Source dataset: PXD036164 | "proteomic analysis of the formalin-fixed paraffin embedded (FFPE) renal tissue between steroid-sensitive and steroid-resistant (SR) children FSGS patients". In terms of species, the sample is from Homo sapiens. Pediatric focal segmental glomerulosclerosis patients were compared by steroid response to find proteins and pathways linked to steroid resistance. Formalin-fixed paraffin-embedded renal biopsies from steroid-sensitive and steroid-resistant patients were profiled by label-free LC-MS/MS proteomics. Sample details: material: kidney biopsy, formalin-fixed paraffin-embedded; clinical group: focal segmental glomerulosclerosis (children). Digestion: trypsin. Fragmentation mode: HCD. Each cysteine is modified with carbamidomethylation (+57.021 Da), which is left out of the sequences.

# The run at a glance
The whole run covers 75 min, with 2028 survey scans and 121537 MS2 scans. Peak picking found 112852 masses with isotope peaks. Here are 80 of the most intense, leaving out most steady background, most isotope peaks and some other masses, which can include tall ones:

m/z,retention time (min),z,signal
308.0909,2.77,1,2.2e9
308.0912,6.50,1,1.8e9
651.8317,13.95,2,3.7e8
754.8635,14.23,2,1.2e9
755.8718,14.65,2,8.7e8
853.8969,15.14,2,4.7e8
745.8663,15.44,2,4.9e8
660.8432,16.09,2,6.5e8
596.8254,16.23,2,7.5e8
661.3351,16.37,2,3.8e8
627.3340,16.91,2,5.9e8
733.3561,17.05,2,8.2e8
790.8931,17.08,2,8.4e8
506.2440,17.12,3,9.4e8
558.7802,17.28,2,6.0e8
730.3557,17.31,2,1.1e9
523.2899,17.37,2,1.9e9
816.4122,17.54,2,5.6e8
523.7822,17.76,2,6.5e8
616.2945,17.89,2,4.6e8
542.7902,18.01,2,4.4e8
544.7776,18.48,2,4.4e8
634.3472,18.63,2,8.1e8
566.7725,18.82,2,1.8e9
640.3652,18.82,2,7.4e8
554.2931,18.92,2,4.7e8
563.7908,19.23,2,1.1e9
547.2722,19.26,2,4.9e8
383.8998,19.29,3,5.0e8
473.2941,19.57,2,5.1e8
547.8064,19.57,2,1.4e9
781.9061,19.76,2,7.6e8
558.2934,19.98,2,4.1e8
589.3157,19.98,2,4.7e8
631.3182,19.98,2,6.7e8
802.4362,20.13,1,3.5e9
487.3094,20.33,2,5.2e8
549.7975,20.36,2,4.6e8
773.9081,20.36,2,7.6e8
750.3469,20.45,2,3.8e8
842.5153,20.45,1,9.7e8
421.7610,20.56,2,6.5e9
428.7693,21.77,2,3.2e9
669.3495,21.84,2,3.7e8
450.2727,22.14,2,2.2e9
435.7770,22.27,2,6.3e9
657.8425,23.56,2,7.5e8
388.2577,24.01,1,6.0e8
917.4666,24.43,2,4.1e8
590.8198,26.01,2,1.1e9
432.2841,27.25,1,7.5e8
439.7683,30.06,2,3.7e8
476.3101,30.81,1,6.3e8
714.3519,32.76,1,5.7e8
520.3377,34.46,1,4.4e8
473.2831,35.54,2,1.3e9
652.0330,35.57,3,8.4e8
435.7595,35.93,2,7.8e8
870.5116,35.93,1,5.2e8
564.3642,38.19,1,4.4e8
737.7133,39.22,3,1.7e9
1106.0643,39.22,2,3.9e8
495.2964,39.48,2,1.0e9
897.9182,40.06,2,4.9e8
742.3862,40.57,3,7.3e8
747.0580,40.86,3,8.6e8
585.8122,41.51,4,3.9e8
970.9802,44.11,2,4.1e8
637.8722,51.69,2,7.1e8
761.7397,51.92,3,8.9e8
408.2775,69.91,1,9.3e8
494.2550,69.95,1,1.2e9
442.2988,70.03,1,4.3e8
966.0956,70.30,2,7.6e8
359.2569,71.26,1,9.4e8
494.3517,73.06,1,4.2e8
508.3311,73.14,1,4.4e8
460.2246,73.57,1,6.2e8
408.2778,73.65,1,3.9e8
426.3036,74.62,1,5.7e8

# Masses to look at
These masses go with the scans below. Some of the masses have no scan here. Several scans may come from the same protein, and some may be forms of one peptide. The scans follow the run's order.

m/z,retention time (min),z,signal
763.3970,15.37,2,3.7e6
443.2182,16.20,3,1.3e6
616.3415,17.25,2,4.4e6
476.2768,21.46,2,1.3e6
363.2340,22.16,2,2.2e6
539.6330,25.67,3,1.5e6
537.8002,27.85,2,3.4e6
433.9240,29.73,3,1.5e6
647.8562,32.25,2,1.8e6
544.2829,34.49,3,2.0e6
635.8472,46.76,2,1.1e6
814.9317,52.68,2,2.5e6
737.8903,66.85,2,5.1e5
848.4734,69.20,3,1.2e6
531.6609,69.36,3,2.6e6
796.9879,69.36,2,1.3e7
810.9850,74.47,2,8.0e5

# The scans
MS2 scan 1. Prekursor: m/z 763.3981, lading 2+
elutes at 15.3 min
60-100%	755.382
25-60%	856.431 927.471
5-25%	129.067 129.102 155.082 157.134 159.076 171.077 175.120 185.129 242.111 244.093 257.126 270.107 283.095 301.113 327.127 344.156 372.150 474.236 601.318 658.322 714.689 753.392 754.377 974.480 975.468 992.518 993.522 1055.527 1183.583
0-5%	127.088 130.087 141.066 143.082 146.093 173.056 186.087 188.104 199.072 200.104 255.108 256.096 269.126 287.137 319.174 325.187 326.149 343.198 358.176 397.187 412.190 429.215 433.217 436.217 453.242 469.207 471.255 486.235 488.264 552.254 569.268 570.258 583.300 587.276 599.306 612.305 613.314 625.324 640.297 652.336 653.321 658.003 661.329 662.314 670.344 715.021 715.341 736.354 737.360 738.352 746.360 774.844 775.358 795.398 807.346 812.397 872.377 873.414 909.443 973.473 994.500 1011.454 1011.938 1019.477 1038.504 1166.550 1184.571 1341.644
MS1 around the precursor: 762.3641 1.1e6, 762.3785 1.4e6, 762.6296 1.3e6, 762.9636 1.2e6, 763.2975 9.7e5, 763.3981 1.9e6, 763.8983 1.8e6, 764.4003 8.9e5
Assigned peaks: internal PG-CO = 127.088, internal GT-H2O = 141.066, internal PG = 155.082, a2 = 157.134, internal GT = 159.076, y1 = 175.120, b2 = 185.129, internal AN = 186.087, internal QA = 200.104, internal QQ = 257.126, internal GTQ-H2O = 269.126, internal GTQ = 287.137, y3 = 319.174, b4-H2O = 325.187, b4 = 343.198, internal TQQ = 358.176, y4 = 433.217, b5-H2O = 453.242, b5 = 471.255, y5-H2O = 486.235, y6-H2O = 583.300, b7-H2O = 652.336, b7-NH3 = 653.321, y7 = 658.322, b7 = 670.344, y8-H2O = 737.360, y8-NH3 = 738.352, b8-H2O = 753.392, prec-H2O++ = 754.377, y8 = 755.382, y9 = 856.431, y10-H2O = 909.443, y10 = 927.471, y11-NH3 = 1038.504, y11 = 1055.527, y12-NH3 = 1166.550, y12 = 1183.583, y14 = 1341.644
ID: AIGTQQATPGPANSGR
Confidence: 0.99
Protein: Cell adhesion molecule CEACAM1 (CEACAM1, P13688)

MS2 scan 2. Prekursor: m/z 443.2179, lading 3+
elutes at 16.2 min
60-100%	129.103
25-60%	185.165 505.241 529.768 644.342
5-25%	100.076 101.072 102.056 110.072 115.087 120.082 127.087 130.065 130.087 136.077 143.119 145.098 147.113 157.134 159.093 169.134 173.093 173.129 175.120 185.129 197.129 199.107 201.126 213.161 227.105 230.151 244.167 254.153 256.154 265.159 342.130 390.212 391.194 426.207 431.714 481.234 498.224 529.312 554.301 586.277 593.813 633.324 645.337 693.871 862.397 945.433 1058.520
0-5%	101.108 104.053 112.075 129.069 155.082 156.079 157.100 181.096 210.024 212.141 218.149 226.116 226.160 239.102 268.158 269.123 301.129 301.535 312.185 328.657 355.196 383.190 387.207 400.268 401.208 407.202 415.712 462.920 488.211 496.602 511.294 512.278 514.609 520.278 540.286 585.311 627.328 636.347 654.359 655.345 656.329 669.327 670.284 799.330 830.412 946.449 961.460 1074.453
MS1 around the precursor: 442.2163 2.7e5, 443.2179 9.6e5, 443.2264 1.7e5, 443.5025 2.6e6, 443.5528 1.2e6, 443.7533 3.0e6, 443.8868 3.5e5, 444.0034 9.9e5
Assigned peaks: immonium K = 101.108, immonium E = 102.056, a1 = 129.103, y1-NH3 = 130.087, y1 = 147.113, immonium W = 159.093, a2 = 226.160, y2 = 244.167, b2 = 254.153, y4-H2O++ = 256.154, y4++ = 265.159, internal PED = 342.130, a3 = 355.196, b3 = 383.190, y3 = 400.268, y6-NH3++ = 407.202, y6++ = 415.712, b4 = 498.224, y4-H2O = 511.294, y4-NH3 = 512.278, y4 = 529.312, y9++ = 586.277, y5 = 644.342, b6 = 799.330, y6 = 830.412, y7 = 945.433
ID: K(fo)PEDWDERPK
Confidence: 0.75
Other contenders: (fo)-KPEDWDERPK - 0.15
Protein: Calnexin (CANX, P27824)

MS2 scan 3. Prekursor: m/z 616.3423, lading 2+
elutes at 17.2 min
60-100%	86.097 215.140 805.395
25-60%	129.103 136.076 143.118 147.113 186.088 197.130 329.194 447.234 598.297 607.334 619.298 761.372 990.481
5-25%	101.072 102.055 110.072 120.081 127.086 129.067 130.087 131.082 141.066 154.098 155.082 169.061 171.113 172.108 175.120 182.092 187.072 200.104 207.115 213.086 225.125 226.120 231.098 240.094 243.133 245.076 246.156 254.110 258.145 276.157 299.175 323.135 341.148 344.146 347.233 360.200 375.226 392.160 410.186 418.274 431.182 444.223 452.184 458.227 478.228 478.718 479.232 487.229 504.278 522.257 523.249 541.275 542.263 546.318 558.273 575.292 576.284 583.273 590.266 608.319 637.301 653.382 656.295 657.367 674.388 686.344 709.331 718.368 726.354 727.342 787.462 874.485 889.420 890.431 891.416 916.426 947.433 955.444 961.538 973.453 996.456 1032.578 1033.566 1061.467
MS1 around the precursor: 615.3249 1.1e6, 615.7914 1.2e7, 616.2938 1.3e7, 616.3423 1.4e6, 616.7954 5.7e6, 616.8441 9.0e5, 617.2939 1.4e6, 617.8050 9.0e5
Assigned peaks: immonium L/I = 86.097, a1 = 101.072, y1-H2O = 129.103, y1-NH3 = 130.087, y1 = 147.113, a2 = 172.108, b2-H2O = 182.092, b2 = 200.104, b3-NH3 = 254.110, b4-NH3 = 341.148, y3 = 347.233, y4 = 418.274, b6-NH3 = 541.275, y5 = 546.318, prec-H2O++ = 607.334, y6-NH3 = 657.367, y6 = 674.388, b7 = 686.344, y7 = 787.462, y8 = 874.485, b10-NH3 = 955.444, y9 = 961.538, y10 = 1032.578
ID: QAASSLQQASLK
Confidence: 0.99
Protein: Stress-70 protein, mitochondrial (HSPA9, P38646)
Likely also present: GLDGYQGPDGPR (2+), giving b2 = 171.113, y1 = 175.120, y3 = 329.194, y4 = 444.223, y6 = 598.297, y7 = 726.354, y8 = 889.420, y10 = 1061.467

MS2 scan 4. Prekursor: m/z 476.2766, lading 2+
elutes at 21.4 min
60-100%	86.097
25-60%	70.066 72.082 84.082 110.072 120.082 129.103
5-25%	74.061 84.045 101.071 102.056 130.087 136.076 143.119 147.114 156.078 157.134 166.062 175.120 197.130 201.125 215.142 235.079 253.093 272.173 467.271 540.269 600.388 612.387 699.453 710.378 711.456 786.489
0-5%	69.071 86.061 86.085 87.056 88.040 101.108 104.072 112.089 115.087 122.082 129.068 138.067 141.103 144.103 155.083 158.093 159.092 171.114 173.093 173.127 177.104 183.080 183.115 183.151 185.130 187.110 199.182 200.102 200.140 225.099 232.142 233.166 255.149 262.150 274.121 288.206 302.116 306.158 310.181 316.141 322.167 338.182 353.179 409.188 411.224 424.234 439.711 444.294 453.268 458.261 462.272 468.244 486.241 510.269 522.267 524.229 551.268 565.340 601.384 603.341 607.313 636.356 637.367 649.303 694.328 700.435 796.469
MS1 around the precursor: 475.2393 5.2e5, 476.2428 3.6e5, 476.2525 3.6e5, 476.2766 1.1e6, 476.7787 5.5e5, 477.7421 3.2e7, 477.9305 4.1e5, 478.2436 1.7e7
Assigned peaks: immonium V = 72.082, immonium L/I = 86.097, immonium H = 110.072, immonium R-NH3 = 112.089, a1 = 138.067, y1-NH3 = 158.093, b1 = 166.062, y1 = 175.120, a2 = 225.099, y2 = 232.142, b2-H2O = 235.079, b2 = 253.093, b4 = 409.188, y4 = 444.294, prec-H2O++ = 467.271, y6 = 600.388, b6 = 607.313, y7 = 699.453, y8 = 786.489
ID: (fo)-HSVGVVIGR
Confidence: 0.85
Protein: Far upstream element-binding protein 2 (KHSRP, Q92945)

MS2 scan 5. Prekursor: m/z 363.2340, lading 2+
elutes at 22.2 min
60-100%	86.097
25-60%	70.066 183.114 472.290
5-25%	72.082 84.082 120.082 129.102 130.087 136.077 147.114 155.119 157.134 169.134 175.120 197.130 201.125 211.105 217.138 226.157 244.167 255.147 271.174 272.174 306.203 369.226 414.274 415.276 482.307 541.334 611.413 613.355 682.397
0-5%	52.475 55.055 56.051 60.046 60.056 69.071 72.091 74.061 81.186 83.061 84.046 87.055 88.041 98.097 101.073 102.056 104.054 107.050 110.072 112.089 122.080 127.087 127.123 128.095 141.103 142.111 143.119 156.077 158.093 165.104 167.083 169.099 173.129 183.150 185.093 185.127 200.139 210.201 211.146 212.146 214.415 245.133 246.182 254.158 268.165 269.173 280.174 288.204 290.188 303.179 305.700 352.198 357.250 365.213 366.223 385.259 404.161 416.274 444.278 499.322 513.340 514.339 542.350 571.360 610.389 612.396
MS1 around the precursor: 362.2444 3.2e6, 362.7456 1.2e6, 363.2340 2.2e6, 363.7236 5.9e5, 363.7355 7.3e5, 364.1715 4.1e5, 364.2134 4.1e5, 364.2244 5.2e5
Assigned peaks: immonium S = 60.046, immonium P = 70.066, immonium K-NH3 = 84.082, immonium L/I = 86.097, y1-H2O = 129.102, y1-NH3 = 130.087, y1 = 147.114, a2 = 157.134, b2 = 185.127, y2-H2O = 226.157, y2 = 244.167, y5++ = 271.174, y3 = 357.250, y4 = 444.278, b5 = 482.307, y5 = 541.334
ID: ALPSIPK
Confidence: 0.65
Protein: Focal adhesion kinase 1 (PTK2, Q05397), if the peptide is right

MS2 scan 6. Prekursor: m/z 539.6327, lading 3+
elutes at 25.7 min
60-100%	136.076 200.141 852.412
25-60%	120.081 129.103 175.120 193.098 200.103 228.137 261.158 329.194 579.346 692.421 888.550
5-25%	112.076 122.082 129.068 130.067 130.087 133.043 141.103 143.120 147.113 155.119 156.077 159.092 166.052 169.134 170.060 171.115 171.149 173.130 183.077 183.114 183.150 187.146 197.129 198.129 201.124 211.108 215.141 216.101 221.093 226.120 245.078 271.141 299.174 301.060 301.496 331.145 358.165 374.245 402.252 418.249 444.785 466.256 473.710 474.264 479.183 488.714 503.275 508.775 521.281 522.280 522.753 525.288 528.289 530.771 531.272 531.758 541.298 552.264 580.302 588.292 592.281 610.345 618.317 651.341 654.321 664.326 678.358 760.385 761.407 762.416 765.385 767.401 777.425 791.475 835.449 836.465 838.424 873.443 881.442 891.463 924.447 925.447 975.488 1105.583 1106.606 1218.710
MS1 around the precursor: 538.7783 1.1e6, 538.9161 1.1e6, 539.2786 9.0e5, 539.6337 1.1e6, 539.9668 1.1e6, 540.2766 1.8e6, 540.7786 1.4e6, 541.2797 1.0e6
Assigned peaks: immonium C(cam) = 133.043, y1 = 175.120, b2-NH3 = 183.077, b2 = 200.103, b3 = 271.141, y3 = 329.194, y4 = 466.256, y5 = 579.346, y6 = 692.421, y7 = 791.475, y8 = 888.550, b9 = 925.447, y10 = 1105.583
ID: AQAQLGCPVIIHPGR
Confidence: 0.99
Protein: N-acetyltaurine hydrolase (PTER, Q96BW5)

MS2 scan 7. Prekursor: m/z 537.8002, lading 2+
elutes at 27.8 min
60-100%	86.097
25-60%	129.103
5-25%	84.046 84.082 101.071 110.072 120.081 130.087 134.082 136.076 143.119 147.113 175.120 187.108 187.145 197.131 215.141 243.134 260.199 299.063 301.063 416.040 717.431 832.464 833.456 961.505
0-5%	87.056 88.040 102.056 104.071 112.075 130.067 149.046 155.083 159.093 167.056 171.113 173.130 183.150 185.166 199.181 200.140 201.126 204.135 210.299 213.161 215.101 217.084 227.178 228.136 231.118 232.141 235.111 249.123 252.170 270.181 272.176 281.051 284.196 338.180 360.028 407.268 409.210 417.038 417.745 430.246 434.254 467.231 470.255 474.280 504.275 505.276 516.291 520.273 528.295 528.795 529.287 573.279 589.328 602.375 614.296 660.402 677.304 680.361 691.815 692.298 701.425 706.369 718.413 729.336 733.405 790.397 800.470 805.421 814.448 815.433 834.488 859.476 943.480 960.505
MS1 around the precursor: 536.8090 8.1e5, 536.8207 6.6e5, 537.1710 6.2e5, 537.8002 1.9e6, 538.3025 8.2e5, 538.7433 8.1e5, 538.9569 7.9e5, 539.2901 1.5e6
Assigned peaks: immonium E-H2O = 84.046, immonium K-NH3 = 84.082, immonium L/I = 86.097, immonium D = 88.040, immonium E = 102.056, immonium F = 120.081, y1-H2O = 129.103, y1-NH3 = 130.087, y1 = 147.113, internal GP = 155.083, a2 = 215.141, b2 = 243.134, y2 = 260.199, y3 = 407.268, prec-H2O++ = 528.795, prec-NH3++ = 529.287, y5 = 660.402, y6 = 717.431, y7-H2O = 814.448, y7-NH3 = 815.433, y7 = 832.464, y8-H2O = 943.480, y8 = 961.505
ID: LEDGPK(fo)FLK
Confidence: 0.90
Protein: Elongation factor 1-alpha 1 (EEF1A1, P68104) (or a close relative)

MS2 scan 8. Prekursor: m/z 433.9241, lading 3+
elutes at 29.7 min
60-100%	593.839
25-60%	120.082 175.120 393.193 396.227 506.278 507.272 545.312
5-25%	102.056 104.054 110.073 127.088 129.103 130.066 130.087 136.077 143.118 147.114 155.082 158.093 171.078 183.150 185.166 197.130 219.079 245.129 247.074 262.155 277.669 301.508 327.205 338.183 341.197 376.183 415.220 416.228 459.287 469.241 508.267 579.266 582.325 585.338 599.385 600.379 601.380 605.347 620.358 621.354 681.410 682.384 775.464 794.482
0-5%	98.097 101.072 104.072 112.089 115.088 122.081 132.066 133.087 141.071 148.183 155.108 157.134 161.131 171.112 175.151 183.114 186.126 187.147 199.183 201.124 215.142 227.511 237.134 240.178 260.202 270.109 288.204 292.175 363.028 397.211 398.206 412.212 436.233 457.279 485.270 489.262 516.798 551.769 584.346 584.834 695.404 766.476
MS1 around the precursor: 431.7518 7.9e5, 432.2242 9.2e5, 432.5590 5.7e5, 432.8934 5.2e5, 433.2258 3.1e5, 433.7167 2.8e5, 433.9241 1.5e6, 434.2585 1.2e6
Assigned peaks: immonium M = 104.054, y1-NH3 = 158.093, y1 = 175.120, a2 = 183.150, y2-NH3 = 245.129, y2 = 262.155, internal PGD = 270.109, y3 = 393.193, y11+++ = 396.227, y8++ = 459.287, internal PGDK(me)G = 469.241, y4 = 506.278, y9++ = 516.798, y10++ = 545.312, b6 = 582.325, y11-H2O++ = 584.834, y11++ = 593.839, y5 = 605.347, b7 = 695.404, y7 = 775.464, b8 = 794.482
ID: LPGDK(me)GLVLMSR
Confidence: 0.85
Other contenders: LPGD(me)KGLVLMSR - 0.05
Protein: Calnexin (CANX, P27824)

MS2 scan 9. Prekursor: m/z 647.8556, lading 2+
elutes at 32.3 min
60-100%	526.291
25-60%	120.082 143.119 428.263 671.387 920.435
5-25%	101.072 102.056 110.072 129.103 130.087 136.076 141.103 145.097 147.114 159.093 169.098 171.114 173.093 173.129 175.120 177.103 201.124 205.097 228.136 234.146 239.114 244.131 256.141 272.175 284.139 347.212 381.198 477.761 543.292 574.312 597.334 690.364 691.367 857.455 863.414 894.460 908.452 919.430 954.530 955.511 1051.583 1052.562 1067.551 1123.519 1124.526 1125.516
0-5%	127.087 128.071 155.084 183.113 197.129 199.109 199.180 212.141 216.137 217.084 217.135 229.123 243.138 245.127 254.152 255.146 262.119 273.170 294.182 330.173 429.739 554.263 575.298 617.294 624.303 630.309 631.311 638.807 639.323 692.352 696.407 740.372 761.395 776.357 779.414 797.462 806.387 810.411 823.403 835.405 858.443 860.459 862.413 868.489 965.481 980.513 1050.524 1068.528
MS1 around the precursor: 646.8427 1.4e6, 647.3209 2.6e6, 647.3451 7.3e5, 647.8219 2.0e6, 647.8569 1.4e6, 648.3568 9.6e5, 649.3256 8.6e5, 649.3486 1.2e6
Assigned peaks: a2 = 145.097, b2-H2O = 155.084, immonium W = 159.093, b2 = 173.093, y1 = 175.120, a3 = 216.137, b3 = 244.131, y9++ = 477.761, y10++ = 526.291, y12++ = 597.334, b6 = 624.303, prec-NH3++ = 639.323, y7 = 671.387, b9 = 835.405, y8 = 857.455, y9 = 954.530, y10 = 1051.583
ID: TAAPPWPGGVSVR
Confidence: 0.99
Protein: Rab-like protein 6 (RABL6, Q3YEC7)
Likely also present: AVGFGGDFDGVPR (2+), giving b2 = 171.114, b3 = 228.136, y2 = 272.175, y4 = 428.263, y5 = 543.292, y6 = 690.364, y8 = 862.413, y9 = 919.430, y11 = 1123.519

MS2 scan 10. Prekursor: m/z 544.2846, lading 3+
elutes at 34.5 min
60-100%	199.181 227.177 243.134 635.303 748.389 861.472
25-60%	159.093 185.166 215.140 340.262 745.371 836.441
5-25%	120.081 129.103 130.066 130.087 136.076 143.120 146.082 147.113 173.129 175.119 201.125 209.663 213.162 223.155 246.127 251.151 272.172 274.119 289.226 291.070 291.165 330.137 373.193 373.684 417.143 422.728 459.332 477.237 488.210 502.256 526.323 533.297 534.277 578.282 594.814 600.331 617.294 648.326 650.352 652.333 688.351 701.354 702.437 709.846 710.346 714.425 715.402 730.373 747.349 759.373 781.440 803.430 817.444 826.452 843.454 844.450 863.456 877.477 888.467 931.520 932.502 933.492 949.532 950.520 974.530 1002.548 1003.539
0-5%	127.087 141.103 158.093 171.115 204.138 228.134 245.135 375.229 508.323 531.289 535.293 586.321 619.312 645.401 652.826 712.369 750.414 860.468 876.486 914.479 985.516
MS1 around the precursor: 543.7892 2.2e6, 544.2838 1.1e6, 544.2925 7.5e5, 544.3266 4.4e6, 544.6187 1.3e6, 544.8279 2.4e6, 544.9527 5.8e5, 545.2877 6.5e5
Assigned peaks: y1-H2O = 129.103, y1-NH3 = 130.087, y1 = 147.113, immonium W = 159.093, a2 = 185.166, b2 = 213.162, y2 = 289.226, y4 = 459.332, y10++ = 594.814, y5 = 645.401, y11++ = 652.333, y6 = 702.437, y12++ = 709.846, y12++ isotope = 710.346, y13++ = 759.373, y8-NH3 = 914.479, y8 = 931.520, y9-NH3 = 985.516, y9 = 1002.548
ID: IVDDWANDGWGLK(me)K
Confidence: 0.75
Protein: Calnexin (CANX, P27824), if the peptide is right

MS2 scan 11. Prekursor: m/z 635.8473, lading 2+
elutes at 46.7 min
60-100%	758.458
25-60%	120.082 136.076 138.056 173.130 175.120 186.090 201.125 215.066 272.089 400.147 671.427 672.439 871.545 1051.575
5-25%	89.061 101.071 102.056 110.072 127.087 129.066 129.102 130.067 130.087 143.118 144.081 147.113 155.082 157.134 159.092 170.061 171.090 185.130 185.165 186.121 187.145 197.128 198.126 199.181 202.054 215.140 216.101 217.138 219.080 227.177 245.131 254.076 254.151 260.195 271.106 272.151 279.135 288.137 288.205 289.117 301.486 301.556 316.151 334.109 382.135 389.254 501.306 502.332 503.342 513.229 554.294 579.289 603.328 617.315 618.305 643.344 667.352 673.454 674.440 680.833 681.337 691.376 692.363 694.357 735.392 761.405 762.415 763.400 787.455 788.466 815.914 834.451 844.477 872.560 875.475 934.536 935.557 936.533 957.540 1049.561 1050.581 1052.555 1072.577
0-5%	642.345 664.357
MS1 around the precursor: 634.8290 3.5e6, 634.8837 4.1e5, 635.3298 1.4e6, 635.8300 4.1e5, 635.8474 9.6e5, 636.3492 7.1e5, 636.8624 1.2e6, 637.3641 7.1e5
Assigned peaks: immonium Q = 101.071, y1 = 175.120, b2 = 215.066, b3-H2O = 254.076, b3 = 272.089, y2 = 288.205, b4-H2O = 382.135, b4 = 400.147, y4 = 501.306, b5 = 513.229, y6 = 671.427, y7 = 758.458, y8 = 871.545
ID: (fo)-DAGQISGLNVLR
Confidence: 0.80
Protein: Stress-70 protein, mitochondrial (HSPA9, P38646), if the peptide is right

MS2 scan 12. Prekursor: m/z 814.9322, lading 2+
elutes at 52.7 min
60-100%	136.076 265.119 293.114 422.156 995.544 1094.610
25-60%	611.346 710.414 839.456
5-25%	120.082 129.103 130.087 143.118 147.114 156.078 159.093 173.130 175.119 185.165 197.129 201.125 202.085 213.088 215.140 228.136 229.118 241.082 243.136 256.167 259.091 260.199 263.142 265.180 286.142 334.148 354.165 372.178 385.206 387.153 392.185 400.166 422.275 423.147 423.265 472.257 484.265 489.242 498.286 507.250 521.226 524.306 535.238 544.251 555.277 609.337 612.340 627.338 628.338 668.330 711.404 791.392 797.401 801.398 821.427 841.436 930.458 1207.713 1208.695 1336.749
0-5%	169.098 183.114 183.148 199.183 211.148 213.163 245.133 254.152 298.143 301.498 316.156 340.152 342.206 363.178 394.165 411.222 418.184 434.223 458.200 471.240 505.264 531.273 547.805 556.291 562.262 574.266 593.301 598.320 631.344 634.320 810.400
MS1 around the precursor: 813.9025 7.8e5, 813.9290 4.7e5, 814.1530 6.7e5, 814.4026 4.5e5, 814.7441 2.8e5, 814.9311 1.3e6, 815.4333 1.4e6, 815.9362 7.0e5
Assigned peaks: y1-H2O = 129.103, y1-NH3 = 130.087, immonium Y = 136.076, y1 = 147.114, internal IV-CO = 185.165, internal EV-CO = 201.125, internal IV = 213.163, internal EI-CO = 215.140, internal EV = 229.118, internal EE-H2O = 241.082, internal EI = 243.136, internal VK(fo) = 256.167, internal EE = 259.091, y2 = 260.199, a2 = 265.119, internal K(fo)E = 286.142, b2 = 293.114, internal EIV = 342.206, internal EEI-H2O = 354.165, internal EEI = 372.178, a3 = 394.165, y7-H2O++ = 411.222, b3 = 422.156, y3 = 423.265, y8++ = 498.286, a4 = 507.250, y4 = 524.306, b4 = 535.238, y9++ = 547.805, y5 = 611.346, b5 = 634.320, y6 = 710.414, y7-H2O = 821.427, y7 = 839.456, y8 = 995.544, y9 = 1094.610, y10 = 1207.713, y11 = 1336.749
ID: YEEIVK(fo)EVSTYIK
Confidence: 0.90
Protein: Elongation factor 1-alpha 1 (EEF1A1, P68104) (or a close relative)

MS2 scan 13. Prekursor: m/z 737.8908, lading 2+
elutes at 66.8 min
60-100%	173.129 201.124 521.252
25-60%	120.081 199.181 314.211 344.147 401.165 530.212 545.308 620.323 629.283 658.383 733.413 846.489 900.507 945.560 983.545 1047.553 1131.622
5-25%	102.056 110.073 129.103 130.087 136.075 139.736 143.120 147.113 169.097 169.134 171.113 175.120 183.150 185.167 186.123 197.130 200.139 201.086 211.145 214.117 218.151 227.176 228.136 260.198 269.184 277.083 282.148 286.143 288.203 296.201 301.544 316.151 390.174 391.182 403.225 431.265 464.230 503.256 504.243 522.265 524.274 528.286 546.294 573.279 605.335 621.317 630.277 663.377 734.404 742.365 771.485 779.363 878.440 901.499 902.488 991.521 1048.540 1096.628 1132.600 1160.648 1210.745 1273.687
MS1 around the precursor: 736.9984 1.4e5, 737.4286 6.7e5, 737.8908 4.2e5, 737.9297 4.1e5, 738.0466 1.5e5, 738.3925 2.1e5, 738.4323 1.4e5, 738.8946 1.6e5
Assigned peaks: immonium E = 102.056, y1 = 175.120, internal DIG = 286.143, a3 = 316.151, b3 = 344.147, b4 = 401.165, y4 = 464.230, y5 = 521.252, b5 = 530.212, y6 = 620.323, b6 = 629.283, b7 = 742.365, y8 = 846.489, y9 = 945.560, y11 = 1131.622
ID: (fo)-SDIGEVILVGGMTR
Confidence: 0.90
Protein: Stress-70 protein, mitochondrial (HSPA9, P38646)

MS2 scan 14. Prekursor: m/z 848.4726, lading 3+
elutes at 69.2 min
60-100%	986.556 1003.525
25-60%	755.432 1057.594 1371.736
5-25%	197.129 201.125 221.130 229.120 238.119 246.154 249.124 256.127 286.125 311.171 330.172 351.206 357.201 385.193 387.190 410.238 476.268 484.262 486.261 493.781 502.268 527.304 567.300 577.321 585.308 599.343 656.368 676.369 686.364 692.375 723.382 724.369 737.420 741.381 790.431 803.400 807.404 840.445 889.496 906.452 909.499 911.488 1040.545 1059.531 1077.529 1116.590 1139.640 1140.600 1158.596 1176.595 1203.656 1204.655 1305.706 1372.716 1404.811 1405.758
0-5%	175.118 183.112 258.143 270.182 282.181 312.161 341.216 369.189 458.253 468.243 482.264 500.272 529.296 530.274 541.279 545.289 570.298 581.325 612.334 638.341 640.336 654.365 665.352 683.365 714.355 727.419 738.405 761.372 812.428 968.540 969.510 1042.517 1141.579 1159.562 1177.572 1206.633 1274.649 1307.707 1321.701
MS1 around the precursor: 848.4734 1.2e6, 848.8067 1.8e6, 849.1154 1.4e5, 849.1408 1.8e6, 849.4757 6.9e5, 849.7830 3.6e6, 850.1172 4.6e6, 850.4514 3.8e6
Assigned peaks: a2 = 201.125, b2 = 229.120, internal TGV = 258.143, internal GVL = 270.182, internal PGM = 286.125, internal K(fo)PG = 311.171, b3-H2O = 312.161, b3 = 330.172, internal PGMV = 385.193, b4 = 387.190, internal PVNV = 410.238, b5-H2O = 468.243, y4 = 476.268, internal PGMVV = 484.262, b5 = 486.261, y9++ = 493.781, y10++ = 529.296, y5 = 577.321, b6-H2O = 581.325, internal PGMVVT = 585.308, b6 = 599.343, internal PVNVTT = 612.334, b7-H2O = 737.420, b7-NH3 = 738.405, b7 = 755.432, y7 = 790.431, y8 = 889.496, b9 = 909.499, y9-H2O = 968.540, y9 = 986.556, b10 = 1040.545, y10 = 1057.594, b22-H2O++ = 1140.600, y11 = 1204.655, y12 = 1305.706
ID: VETGVLK(fo)PGMVVTFAPVNVTTEVK
Confidence: 0.90
Protein: Elongation factor 1-alpha 1 (EEF1A1, P68104) (or a close relative)

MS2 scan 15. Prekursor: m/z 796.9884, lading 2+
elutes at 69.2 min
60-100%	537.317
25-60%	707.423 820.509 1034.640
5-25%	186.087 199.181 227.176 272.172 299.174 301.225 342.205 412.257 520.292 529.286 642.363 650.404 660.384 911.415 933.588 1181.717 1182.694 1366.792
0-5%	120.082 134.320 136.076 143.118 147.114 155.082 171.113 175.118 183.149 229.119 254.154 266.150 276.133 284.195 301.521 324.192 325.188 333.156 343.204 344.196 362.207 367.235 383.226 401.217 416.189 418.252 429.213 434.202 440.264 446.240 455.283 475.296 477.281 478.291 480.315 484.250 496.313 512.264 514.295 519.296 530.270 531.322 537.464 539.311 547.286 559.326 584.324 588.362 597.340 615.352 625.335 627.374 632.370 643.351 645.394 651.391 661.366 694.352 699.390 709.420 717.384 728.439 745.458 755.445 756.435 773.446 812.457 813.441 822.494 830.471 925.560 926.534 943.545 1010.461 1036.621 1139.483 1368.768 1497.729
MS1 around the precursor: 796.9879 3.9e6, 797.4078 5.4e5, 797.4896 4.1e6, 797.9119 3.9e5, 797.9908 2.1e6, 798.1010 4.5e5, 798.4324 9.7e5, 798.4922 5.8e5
Assigned peaks: immonium F = 120.082, internal LG-CO = 143.118, internal LG = 171.113, y1 = 175.118, internal GQ = 186.087, a2 = 199.181, b2 = 227.176, internal PPA = 266.150, y2 = 272.172, internal QF = 276.133, b3 = 284.195, internal LGQ = 299.174, internal GQF = 333.156, internal FTL-H2O = 344.196, internal FTL = 362.207, b4 = 412.257, internal GQFT = 434.202, y4 = 440.264, internal LGQF = 446.240, internal FTLI = 475.296, y5-NH3 = 520.292, y5 = 537.317, b5 = 559.326, b6-H2O = 642.363, b6-NH3 = 643.351, y6 = 650.404, b6 = 660.384, y7 = 707.423, b7-H2O = 755.445, b7-NH3 = 756.435, y8 = 820.509, b9-H2O = 925.560, b9-NH3 = 926.534, y9 = 933.588, y10 = 1034.640, y11 = 1181.717, y13 = 1366.792
ID: LLGQFTLIGIPPAPR
Confidence: 0.99
Protein: Stress-70 protein, mitochondrial (HSPA9, P38646)

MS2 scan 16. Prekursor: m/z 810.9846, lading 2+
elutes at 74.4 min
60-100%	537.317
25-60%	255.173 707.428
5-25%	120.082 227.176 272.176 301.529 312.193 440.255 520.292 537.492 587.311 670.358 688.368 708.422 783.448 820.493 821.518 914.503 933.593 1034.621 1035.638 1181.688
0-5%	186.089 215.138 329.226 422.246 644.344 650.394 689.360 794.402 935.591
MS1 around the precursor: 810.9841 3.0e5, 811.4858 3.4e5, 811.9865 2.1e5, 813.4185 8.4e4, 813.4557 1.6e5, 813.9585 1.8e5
Compared with scan 15, the neutral mass is about 27.99 Da heavier. Shared peaks include scan 15's y2, y5, y6, y7, y8, y9 and y10. Shifted by that mass: scan 15's b2 to 255.173, b3 to 312.193, b4 to 440.255, b5 to 587.311, b6 to 688.368.
Assigned peaks: immonium F = 120.082, internal GQ = 186.089, internal TL = 215.138, a2 = 227.176, b2 = 255.173, y2 = 272.176, b3 = 312.193, b4-H2O = 422.246, b4 = 440.255, y5-NH3 = 520.292, y5 = 537.317, b5 = 587.311, y6 = 650.394, b6-H2O = 670.358, b6 = 688.368, y7 = 707.428, b7-H2O = 783.448, y8 = 820.493, y9 = 933.593, y10 = 1034.621, b11 = 1181.688
ID: (fo)-LLGQFTLIGIPPAPR
Confidence: 0.85
Protein: Stress-70 protein, mitochondrial (HSPA9, P38646)

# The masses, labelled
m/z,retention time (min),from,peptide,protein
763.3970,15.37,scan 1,AIGTQQATPGPANSGR,CEACAM1
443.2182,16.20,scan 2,K(fo)PEDWDERPK (site uncertain),CANX
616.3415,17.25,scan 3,QAASSLQQASLK,HSPA9
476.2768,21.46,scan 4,(fo)-HSVGVVIGR,KHSRP
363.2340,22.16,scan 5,ALPSIPK (uncertain),"PTK2, if the peptide is right"
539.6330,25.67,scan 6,AQAQLGCPVIIHPGR,PTER
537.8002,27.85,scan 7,LEDGPK(fo)FLK,EEF1A1 (or a close relative)
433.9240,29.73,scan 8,LPGDK(me)GLVLMSR (site uncertain),CANX
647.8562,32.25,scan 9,TAAPPWPGGVSVR,RABL6
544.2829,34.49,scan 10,IVDDWANDGWGLK(me)K (uncertain),"CANX, if the peptide is right"
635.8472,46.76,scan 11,(fo)-DAGQISGLNVLR (uncertain),"HSPA9, if the peptide is right"
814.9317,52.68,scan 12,YEEIVK(fo)EVSTYIK,EEF1A1 (or a close relative)
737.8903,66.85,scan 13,(fo)-SDIGEVILVGGMTR,HSPA9
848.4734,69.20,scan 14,VETGVLK(fo)PGMVVTFAPVNVTTEVK,EEF1A1 (or a close relative)
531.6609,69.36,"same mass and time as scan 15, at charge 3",LLGQFTLIGIPPAPR,HSPA9
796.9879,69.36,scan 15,LLGQFTLIGIPPAPR,HSPA9
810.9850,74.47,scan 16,(fo)-LLGQFTLIGIPPAPR,HSPA9

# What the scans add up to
- Scans 2 and 8: 2 peptides of Calnexin (CANX, P27824). These scans cover residues 114-125 and 283-292 of its 592 residues. Scan 10 may belong here too.
- Scans 3, 13, 15 and 16: 3 peptides of Stress-70 protein, mitochondrial (HSPA9, P38646). These scans cover residues 378-391, 499-513 and 635-646 of its 679 residues. Scan 11 may belong here too.
- Scans 7, 12 and 14: 3 peptides of Elongation factor 1-alpha 1 (EEF1A1, P68104). These scans cover residues 167-179, 267-290 and 387-395 of its 462 residues. Each could also come from a close relative.